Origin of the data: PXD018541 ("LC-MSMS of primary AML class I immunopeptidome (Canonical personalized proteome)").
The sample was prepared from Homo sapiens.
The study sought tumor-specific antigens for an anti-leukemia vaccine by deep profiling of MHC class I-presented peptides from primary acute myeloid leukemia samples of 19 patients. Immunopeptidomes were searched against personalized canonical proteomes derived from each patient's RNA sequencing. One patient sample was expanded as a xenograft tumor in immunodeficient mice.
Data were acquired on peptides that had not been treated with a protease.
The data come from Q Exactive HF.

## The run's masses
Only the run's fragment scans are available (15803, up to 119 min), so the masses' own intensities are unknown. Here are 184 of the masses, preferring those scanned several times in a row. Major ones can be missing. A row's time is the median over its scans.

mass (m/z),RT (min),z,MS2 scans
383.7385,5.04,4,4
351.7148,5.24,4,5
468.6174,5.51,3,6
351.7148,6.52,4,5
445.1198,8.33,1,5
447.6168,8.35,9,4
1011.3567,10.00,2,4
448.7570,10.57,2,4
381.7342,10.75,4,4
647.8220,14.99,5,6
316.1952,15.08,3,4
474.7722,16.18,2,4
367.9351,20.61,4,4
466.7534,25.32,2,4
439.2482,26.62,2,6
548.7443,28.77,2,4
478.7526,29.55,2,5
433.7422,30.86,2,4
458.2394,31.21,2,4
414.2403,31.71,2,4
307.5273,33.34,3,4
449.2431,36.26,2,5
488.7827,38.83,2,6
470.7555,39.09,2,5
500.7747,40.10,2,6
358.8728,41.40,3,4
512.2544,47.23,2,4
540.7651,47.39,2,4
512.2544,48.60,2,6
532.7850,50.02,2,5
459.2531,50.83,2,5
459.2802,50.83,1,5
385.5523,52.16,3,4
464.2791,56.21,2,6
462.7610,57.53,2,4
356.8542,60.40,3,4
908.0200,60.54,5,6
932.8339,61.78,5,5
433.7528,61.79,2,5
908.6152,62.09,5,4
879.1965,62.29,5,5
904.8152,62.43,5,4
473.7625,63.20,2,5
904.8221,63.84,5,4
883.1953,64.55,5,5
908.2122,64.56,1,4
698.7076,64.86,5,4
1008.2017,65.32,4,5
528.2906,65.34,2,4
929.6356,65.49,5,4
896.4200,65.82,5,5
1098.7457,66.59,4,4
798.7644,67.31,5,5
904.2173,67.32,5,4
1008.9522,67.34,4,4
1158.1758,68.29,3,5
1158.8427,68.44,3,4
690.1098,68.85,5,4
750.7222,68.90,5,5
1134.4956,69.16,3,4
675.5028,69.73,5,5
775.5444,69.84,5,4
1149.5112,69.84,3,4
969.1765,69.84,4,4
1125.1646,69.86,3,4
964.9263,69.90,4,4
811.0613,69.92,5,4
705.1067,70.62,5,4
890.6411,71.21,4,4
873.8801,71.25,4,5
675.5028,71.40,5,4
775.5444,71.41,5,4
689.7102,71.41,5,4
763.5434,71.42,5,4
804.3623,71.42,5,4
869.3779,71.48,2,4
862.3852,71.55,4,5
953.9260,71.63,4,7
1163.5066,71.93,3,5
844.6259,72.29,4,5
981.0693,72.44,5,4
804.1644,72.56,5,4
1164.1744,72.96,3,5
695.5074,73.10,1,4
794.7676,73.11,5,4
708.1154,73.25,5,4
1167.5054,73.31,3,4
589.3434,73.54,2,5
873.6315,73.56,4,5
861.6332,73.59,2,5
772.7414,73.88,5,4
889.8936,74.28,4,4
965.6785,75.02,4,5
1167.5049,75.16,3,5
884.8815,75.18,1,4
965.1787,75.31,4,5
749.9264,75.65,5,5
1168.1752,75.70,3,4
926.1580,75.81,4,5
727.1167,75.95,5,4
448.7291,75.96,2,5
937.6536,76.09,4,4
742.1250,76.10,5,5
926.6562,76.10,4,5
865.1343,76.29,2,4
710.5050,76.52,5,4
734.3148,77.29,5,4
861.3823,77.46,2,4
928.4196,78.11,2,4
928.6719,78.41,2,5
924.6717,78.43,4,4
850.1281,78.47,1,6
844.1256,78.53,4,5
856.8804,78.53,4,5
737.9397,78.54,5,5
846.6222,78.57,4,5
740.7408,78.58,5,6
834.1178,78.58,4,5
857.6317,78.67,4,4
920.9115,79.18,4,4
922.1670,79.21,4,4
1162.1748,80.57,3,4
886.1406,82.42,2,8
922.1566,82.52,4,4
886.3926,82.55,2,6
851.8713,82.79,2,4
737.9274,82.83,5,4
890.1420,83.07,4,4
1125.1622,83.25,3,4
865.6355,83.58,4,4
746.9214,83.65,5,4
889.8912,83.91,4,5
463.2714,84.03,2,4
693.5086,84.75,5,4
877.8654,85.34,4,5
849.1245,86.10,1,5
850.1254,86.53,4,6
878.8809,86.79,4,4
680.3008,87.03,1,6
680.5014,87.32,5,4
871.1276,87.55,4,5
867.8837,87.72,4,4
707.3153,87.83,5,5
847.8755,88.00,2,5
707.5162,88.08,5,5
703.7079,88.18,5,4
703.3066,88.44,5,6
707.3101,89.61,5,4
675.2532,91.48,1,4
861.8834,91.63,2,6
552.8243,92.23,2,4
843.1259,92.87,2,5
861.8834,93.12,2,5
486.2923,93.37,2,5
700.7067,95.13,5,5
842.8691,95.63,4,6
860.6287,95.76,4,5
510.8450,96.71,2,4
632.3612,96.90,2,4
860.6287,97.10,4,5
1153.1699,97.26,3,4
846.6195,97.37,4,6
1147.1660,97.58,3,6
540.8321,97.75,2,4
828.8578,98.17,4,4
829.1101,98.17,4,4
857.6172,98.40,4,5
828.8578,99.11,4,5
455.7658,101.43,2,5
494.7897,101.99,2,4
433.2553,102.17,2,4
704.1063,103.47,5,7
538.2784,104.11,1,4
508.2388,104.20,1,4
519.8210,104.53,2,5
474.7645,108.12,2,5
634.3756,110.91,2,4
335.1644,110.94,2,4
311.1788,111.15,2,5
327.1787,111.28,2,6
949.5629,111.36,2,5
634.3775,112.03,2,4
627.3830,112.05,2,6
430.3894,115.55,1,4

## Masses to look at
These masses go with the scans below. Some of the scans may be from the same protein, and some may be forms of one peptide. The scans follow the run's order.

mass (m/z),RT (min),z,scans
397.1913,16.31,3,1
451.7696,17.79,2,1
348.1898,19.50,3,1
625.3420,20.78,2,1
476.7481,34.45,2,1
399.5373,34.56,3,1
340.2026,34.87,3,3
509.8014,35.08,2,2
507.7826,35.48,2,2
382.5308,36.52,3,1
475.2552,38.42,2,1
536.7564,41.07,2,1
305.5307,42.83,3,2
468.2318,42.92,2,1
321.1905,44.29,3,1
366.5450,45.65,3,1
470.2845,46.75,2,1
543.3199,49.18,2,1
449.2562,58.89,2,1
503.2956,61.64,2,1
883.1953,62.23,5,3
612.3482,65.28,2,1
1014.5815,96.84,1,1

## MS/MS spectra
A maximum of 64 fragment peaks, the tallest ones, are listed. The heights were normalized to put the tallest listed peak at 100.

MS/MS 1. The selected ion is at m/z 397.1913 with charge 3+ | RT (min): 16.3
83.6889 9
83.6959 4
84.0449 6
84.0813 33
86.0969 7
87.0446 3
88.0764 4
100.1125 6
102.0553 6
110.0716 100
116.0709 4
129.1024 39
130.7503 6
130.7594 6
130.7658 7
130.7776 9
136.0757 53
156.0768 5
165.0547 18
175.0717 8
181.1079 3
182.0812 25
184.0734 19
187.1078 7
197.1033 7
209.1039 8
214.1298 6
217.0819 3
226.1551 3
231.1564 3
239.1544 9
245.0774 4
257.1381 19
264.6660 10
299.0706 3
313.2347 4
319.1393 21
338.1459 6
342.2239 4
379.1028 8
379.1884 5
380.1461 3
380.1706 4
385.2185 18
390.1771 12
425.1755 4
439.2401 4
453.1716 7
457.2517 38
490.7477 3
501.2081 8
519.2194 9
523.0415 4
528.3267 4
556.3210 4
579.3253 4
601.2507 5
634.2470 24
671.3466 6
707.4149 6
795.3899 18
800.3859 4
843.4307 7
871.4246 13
Candidate sequences:
#1 GRKDVDEAHY 0.99
Peak annotations:
84.0449: immonium E-H2O
84.0813: immonium K-NH3
102.0553: immonium E
110.0716: immonium H
136.0757: immonium Y
181.1079: AH-CO internal
182.0812: y1
197.1033: b2-NH3
209.1039: AH internal
214.1298: b2
217.0819: DE-CO internal
245.0774: DE internal
319.1393: y2
338.1459: EAH internal
342.2239: b3
390.1771: y3
439.2401: b4-H2O
453.1716: DEAH internal
457.2517: b4
501.2081: y4-H2O
519.2194: y4
528.3267: a5
556.3210: b5
634.2470: y5
671.3466: b6
800.3859: b7
843.4307: a8
871.4246: b8

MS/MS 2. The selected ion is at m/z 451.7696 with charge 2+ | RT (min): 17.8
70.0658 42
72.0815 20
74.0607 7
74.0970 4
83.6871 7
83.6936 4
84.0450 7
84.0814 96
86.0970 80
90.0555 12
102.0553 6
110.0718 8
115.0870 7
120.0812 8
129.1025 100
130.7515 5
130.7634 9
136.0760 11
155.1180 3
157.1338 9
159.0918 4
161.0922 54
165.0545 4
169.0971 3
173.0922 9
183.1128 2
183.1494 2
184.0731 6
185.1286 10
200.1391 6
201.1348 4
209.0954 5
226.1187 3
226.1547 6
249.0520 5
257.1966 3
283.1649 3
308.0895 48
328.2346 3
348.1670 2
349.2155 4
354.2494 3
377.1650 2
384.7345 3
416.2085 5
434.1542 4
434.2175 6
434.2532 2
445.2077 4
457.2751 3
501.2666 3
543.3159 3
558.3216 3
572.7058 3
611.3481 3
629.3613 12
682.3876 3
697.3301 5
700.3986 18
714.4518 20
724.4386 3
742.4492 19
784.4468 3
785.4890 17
Candidate sequences:
#1 KAKETALAA 0.99
Peak annotations:
74.0607: immonium T
84.0450: immonium E-H2O
84.0814: immonium K-NH3
86.0970: immonium L/I
90.0555: y1
102.0553: immonium E
161.0922: y2
183.1128: b2-NH3
200.1391: b2
328.2346: b3
457.2751: b4
558.3216: b5
611.3481: b6-H2O
629.3613: b6
714.4518: a7
724.4386: b7-H2O
742.4492: b7

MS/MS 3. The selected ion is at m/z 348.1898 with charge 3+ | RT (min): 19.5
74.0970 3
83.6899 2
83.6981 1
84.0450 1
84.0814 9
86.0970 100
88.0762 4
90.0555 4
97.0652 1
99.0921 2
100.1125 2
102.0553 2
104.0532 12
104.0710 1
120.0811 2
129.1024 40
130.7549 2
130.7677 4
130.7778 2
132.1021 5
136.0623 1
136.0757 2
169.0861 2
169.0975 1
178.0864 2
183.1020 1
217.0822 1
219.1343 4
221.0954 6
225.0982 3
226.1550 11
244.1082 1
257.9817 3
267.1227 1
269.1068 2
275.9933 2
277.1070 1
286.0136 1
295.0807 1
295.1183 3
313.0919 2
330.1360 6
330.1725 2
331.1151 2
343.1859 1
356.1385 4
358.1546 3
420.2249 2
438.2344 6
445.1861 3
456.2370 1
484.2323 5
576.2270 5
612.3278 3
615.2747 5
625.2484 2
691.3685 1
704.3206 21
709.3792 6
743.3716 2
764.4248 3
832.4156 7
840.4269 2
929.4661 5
Candidate sequences:
#1 IPKKMSHMA 0.99
Peak annotations:
84.0814: immonium K-NH3
86.0970: immonium L/I
90.0555: y1
104.0532: immonium M
221.0954: y2
225.0982: SH internal
226.1550: PK internal
269.1068: HM internal
356.1385: MSH internal
358.1546: y3
445.1861: y4
456.2370: y8-H2O^2
484.2323: KMSH internal
576.2270: y5
704.3206: y6
709.3792: PKKMSH internal
832.4156: y7
929.4661: y8

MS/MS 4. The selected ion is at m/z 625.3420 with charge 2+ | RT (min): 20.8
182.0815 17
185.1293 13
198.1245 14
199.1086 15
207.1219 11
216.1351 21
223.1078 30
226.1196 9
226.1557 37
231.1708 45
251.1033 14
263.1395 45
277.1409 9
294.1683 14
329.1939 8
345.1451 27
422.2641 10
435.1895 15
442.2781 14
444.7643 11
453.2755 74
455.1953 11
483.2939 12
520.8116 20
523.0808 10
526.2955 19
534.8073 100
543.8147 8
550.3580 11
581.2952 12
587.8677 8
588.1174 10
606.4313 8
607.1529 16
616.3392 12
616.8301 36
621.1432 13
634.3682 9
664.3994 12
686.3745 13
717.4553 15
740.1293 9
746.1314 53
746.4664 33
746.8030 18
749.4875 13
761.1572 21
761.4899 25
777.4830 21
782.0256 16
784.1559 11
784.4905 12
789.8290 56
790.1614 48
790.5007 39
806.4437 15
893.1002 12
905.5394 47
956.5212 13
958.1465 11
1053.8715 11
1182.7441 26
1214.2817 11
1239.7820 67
Candidate sequences:
#1 HRKKNLQYY 0.99
Peak annotations:
182.0815: y1
277.1409: b2-NH3
294.1683: b2
345.1451: y2
422.2641: b3
444.7643: b7-NH3^2
453.2755: b7^2
455.1953: y3-H2O
526.2955: b8-NH3^2
534.8073: b8^2
550.3580: b4
616.3392: precursor-H2O^2
616.8301: precursor-NH3^2
664.3994: b5
749.4875: a6
777.4830: b6
905.5394: b7
956.5212: y7

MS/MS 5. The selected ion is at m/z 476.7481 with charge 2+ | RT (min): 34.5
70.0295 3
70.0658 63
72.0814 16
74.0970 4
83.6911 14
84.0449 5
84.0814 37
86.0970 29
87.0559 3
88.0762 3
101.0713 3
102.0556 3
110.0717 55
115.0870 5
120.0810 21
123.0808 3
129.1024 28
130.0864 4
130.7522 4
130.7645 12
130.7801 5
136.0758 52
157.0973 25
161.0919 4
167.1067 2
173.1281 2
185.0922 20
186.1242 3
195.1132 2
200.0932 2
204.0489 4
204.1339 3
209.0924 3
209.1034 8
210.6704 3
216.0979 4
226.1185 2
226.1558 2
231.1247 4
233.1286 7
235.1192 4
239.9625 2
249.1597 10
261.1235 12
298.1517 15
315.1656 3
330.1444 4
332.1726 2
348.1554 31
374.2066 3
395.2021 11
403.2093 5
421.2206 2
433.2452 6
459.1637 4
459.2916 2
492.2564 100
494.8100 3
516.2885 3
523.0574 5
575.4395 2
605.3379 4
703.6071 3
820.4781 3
Candidate sequences:
#1 SPYIPPHAA 0.99
Peak annotations:
70.0658: immonium P
86.0970: immonium L/I
110.0717: immonium H
136.0758: immonium Y
157.0973: a2
161.0919: y2
185.0922: b2
195.1132: PP internal
209.1034: HA internal
233.1286: PY-CO internal
235.1192: PH internal
261.1235: PY internal
298.1517: y3
330.1444: b3-H2O
332.1726: PPH internal
348.1554: b3
374.2066: PYI internal
395.2021: y4
403.2093: PPHA internal
492.2564: y5
605.3379: y6

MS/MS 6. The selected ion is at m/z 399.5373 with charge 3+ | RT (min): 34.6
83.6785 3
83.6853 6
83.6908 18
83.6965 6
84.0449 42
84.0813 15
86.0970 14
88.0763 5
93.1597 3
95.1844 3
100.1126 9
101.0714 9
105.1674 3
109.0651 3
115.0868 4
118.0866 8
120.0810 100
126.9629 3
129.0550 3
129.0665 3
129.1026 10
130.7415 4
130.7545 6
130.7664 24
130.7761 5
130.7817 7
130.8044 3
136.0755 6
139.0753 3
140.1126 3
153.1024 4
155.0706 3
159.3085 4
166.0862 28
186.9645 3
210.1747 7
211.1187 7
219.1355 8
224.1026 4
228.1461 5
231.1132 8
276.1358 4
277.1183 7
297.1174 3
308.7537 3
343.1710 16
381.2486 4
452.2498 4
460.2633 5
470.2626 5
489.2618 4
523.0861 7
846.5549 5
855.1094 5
Candidate sequences: no confident match

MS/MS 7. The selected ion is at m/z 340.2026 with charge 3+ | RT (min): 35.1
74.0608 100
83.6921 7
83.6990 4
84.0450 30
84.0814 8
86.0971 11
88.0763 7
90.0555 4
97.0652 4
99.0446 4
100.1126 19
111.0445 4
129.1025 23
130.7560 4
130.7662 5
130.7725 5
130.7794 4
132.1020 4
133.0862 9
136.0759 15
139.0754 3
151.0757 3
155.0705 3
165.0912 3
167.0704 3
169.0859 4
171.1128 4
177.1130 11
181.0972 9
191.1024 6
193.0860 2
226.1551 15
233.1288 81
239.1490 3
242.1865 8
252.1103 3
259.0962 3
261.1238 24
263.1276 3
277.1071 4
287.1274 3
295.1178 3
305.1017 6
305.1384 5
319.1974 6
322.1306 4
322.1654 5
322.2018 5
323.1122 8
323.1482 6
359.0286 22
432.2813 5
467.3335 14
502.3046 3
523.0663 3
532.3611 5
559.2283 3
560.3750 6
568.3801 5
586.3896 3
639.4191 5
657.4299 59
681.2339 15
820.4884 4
Candidate sequences:
#1 TPYPKLKTA 0.99
Peak annotations:
74.0608: a1
84.0814: immonium K-NH3
86.0971: immonium L/I
90.0555: y1
136.0759: immonium Y
171.1128: a2
181.0972: b2-H2O
191.1024: y2
319.1974: y3
432.2813: y4
467.3335: PKLK internal
502.3046: YPKL internal
560.3750: y5
568.3801: PKLKT internal
639.4191: y6-H2O
657.4299: y6
820.4884: y7

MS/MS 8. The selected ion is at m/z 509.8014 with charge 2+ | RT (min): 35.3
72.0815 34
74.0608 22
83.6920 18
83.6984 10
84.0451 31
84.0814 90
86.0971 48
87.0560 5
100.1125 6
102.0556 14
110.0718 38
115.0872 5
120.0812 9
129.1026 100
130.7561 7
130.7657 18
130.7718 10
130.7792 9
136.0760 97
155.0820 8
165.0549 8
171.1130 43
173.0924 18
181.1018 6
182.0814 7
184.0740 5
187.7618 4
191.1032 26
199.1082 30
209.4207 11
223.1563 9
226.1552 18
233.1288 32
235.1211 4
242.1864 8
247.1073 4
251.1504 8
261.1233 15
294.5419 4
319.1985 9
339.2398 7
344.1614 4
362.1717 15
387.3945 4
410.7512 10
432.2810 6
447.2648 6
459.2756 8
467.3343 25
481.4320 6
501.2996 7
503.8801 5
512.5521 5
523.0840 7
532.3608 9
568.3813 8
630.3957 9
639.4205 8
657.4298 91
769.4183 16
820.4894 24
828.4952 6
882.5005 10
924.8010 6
Same neutral mass as scan 7, at another charge and at about the same time. Recurring here: that scan's y2, y3, y4, y6 and y7.
Candidate sequences:
#1 TPYPKLKTA 0.99
Peak annotations:
74.0608: a1
84.0814: immonium K-NH3
86.0971: immonium L/I
136.0760: immonium Y
171.1130: a2
173.0924: y2-H2O
191.1032: y2
199.1082: b2
226.1552: PK internal
233.1288: PY-CO internal
242.1864: KL internal
261.1233: PY internal
319.1985: y3
339.2398: PKL internal
344.1614: b3-H2O
362.1717: b3
410.7512: y7^2
432.2810: y4
459.2756: y8^2
467.3343: PKLK internal
568.3813: PKLKT internal
639.4205: y6-H2O
657.4298: y6
820.4894: y7
828.4952: b7

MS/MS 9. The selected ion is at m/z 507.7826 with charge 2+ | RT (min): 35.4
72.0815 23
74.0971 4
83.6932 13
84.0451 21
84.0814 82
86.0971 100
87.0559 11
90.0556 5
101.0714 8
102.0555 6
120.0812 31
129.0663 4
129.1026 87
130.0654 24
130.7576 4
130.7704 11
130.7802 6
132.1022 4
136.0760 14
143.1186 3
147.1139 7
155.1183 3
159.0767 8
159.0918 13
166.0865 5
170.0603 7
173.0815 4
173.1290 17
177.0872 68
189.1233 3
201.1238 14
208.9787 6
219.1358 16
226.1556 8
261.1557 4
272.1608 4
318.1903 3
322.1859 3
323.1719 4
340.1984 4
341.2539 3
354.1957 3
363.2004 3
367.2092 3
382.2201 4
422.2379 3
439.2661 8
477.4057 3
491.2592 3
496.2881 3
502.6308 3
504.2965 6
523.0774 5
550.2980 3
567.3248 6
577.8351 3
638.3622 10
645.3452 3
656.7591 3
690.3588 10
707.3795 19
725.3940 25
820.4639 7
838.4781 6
Candidate sequences:
#1 NPKVQASLSA 0.99
Peak annotations:
72.0815: immonium V
84.0451: immonium Q-NH3
84.0814: immonium K-NH3
86.0971: immonium L/I
87.0559: a1
90.0556: y1
101.0714: immonium Q
159.0767: y2-H2O
177.0872: y2
272.1608: y3-H2O
322.1859: b3-H2O
323.1719: b3-NH3
340.1984: b3
354.1957: b7-H2O^2
363.2004: b7^2
422.2379: b4-NH3
439.2661: b4
550.2980: b5-NH3
567.3248: b5
638.3622: b6
707.3795: b7-H2O
725.3940: b7
820.4639: b8-H2O
838.4781: b8

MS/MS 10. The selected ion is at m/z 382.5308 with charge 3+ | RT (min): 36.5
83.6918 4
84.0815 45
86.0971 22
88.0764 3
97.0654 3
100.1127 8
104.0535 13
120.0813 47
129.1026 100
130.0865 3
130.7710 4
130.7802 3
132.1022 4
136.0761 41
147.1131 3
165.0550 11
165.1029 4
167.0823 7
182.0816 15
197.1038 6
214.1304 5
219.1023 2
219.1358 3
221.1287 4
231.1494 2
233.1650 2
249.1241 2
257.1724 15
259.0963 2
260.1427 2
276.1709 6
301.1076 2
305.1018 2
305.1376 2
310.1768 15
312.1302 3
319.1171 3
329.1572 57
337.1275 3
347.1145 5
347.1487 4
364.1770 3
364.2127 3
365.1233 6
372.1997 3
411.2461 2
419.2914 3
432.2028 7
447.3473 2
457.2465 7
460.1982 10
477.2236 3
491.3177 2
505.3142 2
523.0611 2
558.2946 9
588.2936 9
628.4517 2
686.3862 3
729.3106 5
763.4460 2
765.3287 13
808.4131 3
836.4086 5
Candidate sequences:
#1 GRDMKTFKY 0.99
Peak annotations:
84.0815: immonium K-NH3
104.0535: immonium M
120.0813: immonium F
136.0761: immonium Y
182.0816: y1
197.1038: b2-NH3
214.1304: b2
221.1287: TF-CO internal
249.1241: TF internal
260.1427: MK internal
276.1709: FK internal
310.1768: y2
312.1302: b3-NH3
329.1572: b3
432.2028: a4
457.2465: y3
460.1982: b4
505.3142: KTFK internal
558.2946: y4
588.2936: b5
686.3862: y5
808.4131: a7
836.4086: b7

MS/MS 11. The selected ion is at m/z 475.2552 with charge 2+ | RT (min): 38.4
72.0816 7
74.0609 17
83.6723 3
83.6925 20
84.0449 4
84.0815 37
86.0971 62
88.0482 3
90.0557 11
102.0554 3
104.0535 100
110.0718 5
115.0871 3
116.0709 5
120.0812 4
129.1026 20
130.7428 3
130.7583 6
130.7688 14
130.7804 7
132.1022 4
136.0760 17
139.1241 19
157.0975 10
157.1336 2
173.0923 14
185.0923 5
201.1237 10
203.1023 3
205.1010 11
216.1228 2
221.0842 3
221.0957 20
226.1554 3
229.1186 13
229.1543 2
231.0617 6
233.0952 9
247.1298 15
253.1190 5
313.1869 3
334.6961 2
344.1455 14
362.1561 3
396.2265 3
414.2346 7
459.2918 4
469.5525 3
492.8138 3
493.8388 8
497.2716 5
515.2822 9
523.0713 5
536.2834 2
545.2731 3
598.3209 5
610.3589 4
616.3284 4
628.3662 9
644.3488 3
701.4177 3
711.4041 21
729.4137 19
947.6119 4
Candidate sequences:
#1 SPKTTITMA 0.99
Peak annotations:
74.0609: immonium T
84.0815: immonium K-NH3
86.0971: immonium L/I
90.0557: y1
104.0535: immonium M
157.0975: a2
185.0923: b2
203.1023: TT internal
205.1010: TM-CO internal
221.0957: y2
226.1554: PK internal
233.0952: TM internal
313.1869: b3
396.2265: b4-H2O
414.2346: b4
497.2716: b5-H2O
515.2822: b5
610.3589: b6-H2O
628.3662: b6
701.4177: a7
711.4041: b7-H2O
729.4137: b7

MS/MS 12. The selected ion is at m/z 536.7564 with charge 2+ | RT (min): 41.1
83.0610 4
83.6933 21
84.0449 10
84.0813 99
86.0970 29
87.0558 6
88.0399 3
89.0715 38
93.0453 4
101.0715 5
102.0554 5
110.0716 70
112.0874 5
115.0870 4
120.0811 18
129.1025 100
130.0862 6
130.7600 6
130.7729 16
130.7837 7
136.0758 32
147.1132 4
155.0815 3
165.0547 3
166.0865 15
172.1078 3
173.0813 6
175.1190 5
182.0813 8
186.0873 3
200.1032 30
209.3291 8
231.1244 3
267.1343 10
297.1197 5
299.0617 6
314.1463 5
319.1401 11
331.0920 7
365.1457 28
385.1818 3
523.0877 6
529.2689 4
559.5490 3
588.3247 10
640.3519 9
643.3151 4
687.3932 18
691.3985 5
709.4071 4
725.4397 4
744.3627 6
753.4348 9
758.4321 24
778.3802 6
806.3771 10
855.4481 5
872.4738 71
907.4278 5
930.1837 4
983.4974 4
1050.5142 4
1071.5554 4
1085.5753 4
Candidate sequences:
#1 KREDGGYTF 0.90
Peak annotations:
84.0449: immonium E-H2O
84.0813: immonium K-NH3
88.0399: immonium D
102.0554: immonium E
112.0874: immonium R-NH3
120.0811: immonium F
136.0758: immonium Y
166.0865: y1
267.1343: y2
529.2689: b4
643.3151: b6
778.3802: a7
806.3771: b7
907.4278: b8

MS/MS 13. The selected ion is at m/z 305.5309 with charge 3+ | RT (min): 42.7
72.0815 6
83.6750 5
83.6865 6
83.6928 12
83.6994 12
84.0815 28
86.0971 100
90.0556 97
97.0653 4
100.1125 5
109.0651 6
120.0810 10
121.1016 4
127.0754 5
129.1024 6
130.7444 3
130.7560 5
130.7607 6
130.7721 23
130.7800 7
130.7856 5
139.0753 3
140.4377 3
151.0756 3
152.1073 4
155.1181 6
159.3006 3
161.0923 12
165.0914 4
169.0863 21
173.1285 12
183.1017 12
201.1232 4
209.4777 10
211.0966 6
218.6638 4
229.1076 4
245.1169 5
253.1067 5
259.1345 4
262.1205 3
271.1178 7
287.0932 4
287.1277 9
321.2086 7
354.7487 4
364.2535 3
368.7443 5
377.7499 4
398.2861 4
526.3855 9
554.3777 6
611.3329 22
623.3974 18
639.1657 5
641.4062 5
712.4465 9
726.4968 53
Candidate sequences:
#1 KLRGVSLAA 0.98
Peak annotations:
72.0815: immonium V
84.0815: immonium K-NH3
86.0971: immonium L/I
90.0556: y1
161.0923: y2
173.1285: SL-CO internal
201.1232: SL internal
321.2086: b6^2
368.7443: b7-H2O^2
377.7499: b7^2
398.2861: b3
526.3855: a5
554.3777: b5
623.3974: b6-H2O
641.4062: b6

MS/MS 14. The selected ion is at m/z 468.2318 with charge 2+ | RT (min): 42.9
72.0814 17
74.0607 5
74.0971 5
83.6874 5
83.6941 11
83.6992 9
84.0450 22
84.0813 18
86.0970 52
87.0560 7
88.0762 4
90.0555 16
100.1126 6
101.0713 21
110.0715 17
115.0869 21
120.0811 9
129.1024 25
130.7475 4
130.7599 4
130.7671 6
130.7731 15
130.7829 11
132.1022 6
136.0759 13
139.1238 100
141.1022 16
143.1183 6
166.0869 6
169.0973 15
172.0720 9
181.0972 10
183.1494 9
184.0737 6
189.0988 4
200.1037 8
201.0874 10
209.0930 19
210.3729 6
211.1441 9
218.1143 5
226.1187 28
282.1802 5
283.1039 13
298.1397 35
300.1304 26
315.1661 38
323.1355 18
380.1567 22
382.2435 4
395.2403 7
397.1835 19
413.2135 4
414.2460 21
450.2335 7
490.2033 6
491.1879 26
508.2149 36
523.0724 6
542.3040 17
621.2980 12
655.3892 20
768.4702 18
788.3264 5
Candidate sequences:
#1 (pyro)-QPNGQIPQA 0.99
Peak annotations:
84.0450: a1
86.0970: immonium L/I
87.0560: immonium N
90.0555: y1
101.0713: immonium Q
181.0972: a2
200.1037: y2-H2O
201.0874: y2-NH3
209.0930: b2
218.1143: y2
298.1397: y3-NH3
300.1304: NGQ internal
315.1661: y3
323.1355: b3
380.1567: b4
397.1835: PNGQ internal
413.2135: NGQI internal
490.2033: b5-H2O
491.1879: b5-NH3
508.2149: b5
621.2980: b6

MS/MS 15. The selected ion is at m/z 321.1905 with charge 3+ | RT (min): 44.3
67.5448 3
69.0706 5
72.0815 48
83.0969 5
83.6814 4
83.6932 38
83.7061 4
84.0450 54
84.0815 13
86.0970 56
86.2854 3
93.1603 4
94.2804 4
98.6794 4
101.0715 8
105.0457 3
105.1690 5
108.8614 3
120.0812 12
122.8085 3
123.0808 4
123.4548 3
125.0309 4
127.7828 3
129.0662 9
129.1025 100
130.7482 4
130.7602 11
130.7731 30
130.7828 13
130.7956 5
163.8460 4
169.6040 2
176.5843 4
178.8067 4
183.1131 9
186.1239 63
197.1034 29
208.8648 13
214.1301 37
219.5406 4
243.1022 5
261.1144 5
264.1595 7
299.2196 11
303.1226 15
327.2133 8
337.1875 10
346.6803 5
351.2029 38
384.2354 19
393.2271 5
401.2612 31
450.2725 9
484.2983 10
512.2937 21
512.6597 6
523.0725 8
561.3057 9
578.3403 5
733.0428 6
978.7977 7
Candidate sequences:
#1 GRIGQVGKF 0.99
Peak annotations:
72.0815: immonium V
84.0450: immonium Q-NH3
84.0815: immonium K-NH3
86.0970: immonium L/I
101.0715: immonium Q
120.0812: immonium F
197.1034: b2-NH3
214.1301: b2
299.2196: a3
327.2133: b3
351.2029: y3
384.2354: b4
450.2725: y4
484.2983: a5
512.2937: b5
561.3057: y5-NH3

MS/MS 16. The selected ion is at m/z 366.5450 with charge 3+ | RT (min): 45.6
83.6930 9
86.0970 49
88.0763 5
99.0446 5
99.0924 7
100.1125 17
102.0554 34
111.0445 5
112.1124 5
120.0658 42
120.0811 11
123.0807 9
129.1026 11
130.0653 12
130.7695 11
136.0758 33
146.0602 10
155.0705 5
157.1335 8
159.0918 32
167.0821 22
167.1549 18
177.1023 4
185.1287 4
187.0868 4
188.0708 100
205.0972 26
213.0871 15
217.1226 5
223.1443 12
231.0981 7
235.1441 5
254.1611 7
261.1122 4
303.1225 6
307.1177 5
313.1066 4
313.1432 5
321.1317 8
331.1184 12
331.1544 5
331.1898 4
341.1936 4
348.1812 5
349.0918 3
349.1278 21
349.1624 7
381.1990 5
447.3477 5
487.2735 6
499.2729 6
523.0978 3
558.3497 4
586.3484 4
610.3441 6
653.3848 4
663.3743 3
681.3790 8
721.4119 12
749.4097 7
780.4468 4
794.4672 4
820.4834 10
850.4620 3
Candidate sequences:
#1 SRHTKAIVW 0.99
Peak annotations:
86.0970: immonium L/I
159.0918: immonium W
187.0868: y1-H2O
205.0972: y1
341.1936: b6^2
381.1990: b3
610.3441: b5
653.3848: a6
663.3743: b6-H2O
681.3790: b6
794.4672: b7

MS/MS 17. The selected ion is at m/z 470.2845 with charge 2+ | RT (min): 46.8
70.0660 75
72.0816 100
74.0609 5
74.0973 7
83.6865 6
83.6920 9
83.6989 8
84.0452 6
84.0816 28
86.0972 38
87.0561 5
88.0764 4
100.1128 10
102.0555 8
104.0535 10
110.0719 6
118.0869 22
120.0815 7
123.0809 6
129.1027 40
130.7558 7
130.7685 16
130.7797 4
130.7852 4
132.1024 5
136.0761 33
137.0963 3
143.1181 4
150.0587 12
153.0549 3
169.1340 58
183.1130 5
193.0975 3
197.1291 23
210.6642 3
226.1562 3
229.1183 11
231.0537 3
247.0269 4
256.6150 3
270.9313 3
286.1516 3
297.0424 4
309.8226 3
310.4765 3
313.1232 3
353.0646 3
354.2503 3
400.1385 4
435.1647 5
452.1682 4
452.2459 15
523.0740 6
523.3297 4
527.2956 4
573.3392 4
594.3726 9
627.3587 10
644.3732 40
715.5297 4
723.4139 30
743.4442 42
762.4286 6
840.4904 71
Candidate sequences:
#1 VPVARVAEV 0.98
Peak annotations:
70.0660: immonium P
72.0816: immonium V
84.0452: immonium E-H2O
102.0555: immonium E
118.0869: y1
169.1340: a2
197.1291: b2
229.1183: y2-H2O
523.3297: b5
573.3392: y5
594.3726: PVARVA internal
644.3732: y6
743.4442: y7
840.4904: y8

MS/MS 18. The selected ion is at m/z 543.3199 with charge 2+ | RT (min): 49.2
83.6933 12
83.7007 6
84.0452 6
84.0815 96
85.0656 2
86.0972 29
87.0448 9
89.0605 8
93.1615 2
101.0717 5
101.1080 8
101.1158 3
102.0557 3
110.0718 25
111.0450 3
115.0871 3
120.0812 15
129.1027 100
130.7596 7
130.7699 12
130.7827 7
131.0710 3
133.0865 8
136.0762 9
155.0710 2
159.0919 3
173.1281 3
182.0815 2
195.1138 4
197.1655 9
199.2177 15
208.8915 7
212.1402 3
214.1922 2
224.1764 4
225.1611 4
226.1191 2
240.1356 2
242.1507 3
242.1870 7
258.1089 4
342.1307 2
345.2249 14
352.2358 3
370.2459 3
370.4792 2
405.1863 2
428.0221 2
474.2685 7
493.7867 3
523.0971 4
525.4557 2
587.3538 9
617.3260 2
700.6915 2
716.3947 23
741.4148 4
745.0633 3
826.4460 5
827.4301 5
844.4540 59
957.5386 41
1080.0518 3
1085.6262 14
Candidate sequences:
#1 KLQELEARV 0.99
Peak annotations:
84.0452: immonium E-H2O
84.0815: immonium K-NH3
86.0972: immonium L/I
101.0717: immonium Q
101.1080: a1
102.0557: immonium E
214.1922: a2
224.1764: b2-H2O
225.1611: b2-NH3
242.1870: b2
345.2249: y3
352.2358: b3-H2O
370.2459: b3
474.2685: y4
587.3538: y5
716.3947: y6
741.4148: b6
826.4460: y7-H2O
827.4301: y7-NH3
844.4540: y7
957.5386: y8

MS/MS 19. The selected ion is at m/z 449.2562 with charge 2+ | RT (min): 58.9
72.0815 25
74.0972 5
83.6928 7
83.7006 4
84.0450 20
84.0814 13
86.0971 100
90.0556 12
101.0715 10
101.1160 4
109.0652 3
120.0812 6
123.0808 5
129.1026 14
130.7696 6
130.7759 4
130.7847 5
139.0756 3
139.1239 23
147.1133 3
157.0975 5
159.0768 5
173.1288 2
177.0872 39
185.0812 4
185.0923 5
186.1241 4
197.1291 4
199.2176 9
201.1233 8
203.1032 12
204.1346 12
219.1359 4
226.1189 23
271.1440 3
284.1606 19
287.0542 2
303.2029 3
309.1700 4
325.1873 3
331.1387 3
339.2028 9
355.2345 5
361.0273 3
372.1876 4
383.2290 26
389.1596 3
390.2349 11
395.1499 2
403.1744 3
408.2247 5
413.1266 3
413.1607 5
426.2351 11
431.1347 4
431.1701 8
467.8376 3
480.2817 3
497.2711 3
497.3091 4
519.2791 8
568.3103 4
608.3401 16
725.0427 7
Candidate sequences:
#1 SPVVPQISA 0.99
Peak annotations:
72.0815: immonium V
84.0450: immonium Q-NH3
86.0971: immonium L/I
90.0556: y1
101.0715: immonium Q
157.0975: a2
159.0768: y2-H2O
173.1288: IS-CO internal
177.0872: y2
185.0923: b2
197.1291: PV internal
201.1233: IS internal
226.1189: PQ internal
284.1606: b3
325.1873: VPQ internal
339.2028: PQI internal
355.2345: a4
383.2290: b4
426.2351: PQIS internal
480.2817: b5
497.2711: y5-H2O
608.3401: b6

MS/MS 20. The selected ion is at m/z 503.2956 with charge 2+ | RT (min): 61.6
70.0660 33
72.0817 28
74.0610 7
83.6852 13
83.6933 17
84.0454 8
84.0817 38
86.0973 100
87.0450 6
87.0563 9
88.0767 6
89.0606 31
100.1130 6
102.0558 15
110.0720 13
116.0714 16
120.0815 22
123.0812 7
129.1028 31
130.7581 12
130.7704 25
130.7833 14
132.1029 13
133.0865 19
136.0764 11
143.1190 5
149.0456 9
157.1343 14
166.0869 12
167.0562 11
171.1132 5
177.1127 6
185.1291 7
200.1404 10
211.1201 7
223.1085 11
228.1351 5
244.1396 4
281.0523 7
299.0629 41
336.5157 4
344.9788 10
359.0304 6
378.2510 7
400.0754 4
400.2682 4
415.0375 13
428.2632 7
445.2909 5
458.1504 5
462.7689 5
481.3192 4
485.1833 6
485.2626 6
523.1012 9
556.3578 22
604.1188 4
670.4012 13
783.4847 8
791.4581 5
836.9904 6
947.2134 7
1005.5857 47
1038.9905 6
Candidate sequences:
#1 ARSLKNLGF 0.99
Peak annotations:
84.0817: immonium K-NH3
86.0973: immonium L/I
87.0563: immonium N
120.0815: immonium F
166.0869: y1
211.1201: b2-NH3
223.1085: y2
400.2682: a4
428.2632: b4
556.3578: b5
670.4012: b6
783.4847: b7
1005.5857: precursor

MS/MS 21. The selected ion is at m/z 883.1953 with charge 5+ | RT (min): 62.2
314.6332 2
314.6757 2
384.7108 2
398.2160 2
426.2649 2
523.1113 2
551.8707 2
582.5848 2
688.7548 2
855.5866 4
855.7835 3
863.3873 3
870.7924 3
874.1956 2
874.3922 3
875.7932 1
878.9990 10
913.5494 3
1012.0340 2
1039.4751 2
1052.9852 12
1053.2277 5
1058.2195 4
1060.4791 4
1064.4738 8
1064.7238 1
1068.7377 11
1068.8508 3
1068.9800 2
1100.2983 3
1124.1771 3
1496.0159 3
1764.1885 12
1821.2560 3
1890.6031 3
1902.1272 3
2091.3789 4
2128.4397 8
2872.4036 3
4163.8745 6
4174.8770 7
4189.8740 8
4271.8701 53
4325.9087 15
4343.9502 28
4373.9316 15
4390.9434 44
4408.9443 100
Candidate sequences: none found

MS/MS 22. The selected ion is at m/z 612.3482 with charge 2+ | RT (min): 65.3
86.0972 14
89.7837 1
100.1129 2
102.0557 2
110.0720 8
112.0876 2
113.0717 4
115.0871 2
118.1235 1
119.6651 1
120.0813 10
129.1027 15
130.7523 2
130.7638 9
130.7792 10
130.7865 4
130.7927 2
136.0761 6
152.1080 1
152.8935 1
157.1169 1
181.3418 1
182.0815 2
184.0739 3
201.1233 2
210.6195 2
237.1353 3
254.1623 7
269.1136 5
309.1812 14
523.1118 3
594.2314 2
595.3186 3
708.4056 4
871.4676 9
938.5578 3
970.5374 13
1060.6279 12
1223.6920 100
Candidate sequences:
#1 PRVYIGRLSY 0.99
Peak annotations:
86.0972: immonium L/I
112.0876: immonium R-NH3
136.0761: immonium Y
182.0815: y1
237.1353: b2-NH3
254.1623: b2
269.1136: y2
595.3186: y5
708.4056: y6
871.4676: y7
938.5578: b8-NH3
970.5374: y8
1223.6920: precursor

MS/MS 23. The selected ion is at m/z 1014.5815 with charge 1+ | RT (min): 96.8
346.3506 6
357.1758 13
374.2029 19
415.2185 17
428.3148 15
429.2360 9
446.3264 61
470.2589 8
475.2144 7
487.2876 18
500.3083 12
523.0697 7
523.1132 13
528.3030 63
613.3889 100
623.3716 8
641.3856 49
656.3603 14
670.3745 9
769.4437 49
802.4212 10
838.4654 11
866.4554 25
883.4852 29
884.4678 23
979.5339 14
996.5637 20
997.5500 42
Candidate sequences:
#1 VLSDIIQNL 0.99
Peak annotations:
374.2029: y3
415.2185: b4
429.2360: LSDI internal
470.2589: y4-NH3
487.2876: y4
500.3083: a5
528.3030: b5
613.3889: a6
623.3716: b6-H2O
641.3856: b6
769.4437: b7
802.4212: y7
866.4554: b8-NH3
883.4852: b8
996.5637: precursor-H2O
997.5500: precursor-NH3

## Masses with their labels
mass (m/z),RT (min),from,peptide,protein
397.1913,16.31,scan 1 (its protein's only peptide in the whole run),GRKDVDEAHY,SUPT6H (rests on one peptide)
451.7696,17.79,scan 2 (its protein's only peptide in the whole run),KAKETALAA,PRELID1 (rests on one peptide)
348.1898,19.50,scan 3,IPKKMSHMA,OSER1
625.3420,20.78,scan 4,HRKKNLQYY,RAN
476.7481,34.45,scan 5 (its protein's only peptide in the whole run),SPYIPPHAA,FKBP8 (rests on one peptide)
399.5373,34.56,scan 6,unknown,-
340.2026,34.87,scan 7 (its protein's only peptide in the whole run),TPYPKLKTA,SPG11 (rests on one peptide)
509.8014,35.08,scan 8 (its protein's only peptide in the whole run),TPYPKLKTA,SPG11 (rests on one peptide)
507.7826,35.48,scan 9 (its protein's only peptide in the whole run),NPKVQASLSA,BTF3L4 (rests on one peptide)
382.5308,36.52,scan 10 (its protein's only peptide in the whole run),GRDMKTFKY,PDCD11 (rests on one peptide)
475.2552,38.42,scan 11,SPKTTITMA,FAM98B
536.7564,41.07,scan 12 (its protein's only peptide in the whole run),KREDGGYTF,TBL2 (rests on one peptide)
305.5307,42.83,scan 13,KLRGVSLAA,COL4A5
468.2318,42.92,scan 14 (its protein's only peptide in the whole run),(pyro)-QPNGQIPQA,APBB1IP (rests on one peptide)
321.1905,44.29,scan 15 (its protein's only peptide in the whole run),GRIGQVGKF,FSAF1 (rests on one peptide)
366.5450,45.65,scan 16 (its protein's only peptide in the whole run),SRHTKAIVW,ACLY (rests on one peptide)
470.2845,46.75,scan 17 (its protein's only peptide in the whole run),VPVARVAEV,QPRT (rests on one peptide)
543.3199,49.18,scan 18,KLQELEARV,SYNE3
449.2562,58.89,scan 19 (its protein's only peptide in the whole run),SPVVPQISA,NUP93 (rests on one peptide)
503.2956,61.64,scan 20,ARSLKNLGF,WDR11
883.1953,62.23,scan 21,unknown,-
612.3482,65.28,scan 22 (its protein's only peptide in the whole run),PRVYIGRLSY,SRSF4 (or a close relative) (rests on one peptide)
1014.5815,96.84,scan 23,VLSDIIQNL,NCKAP1L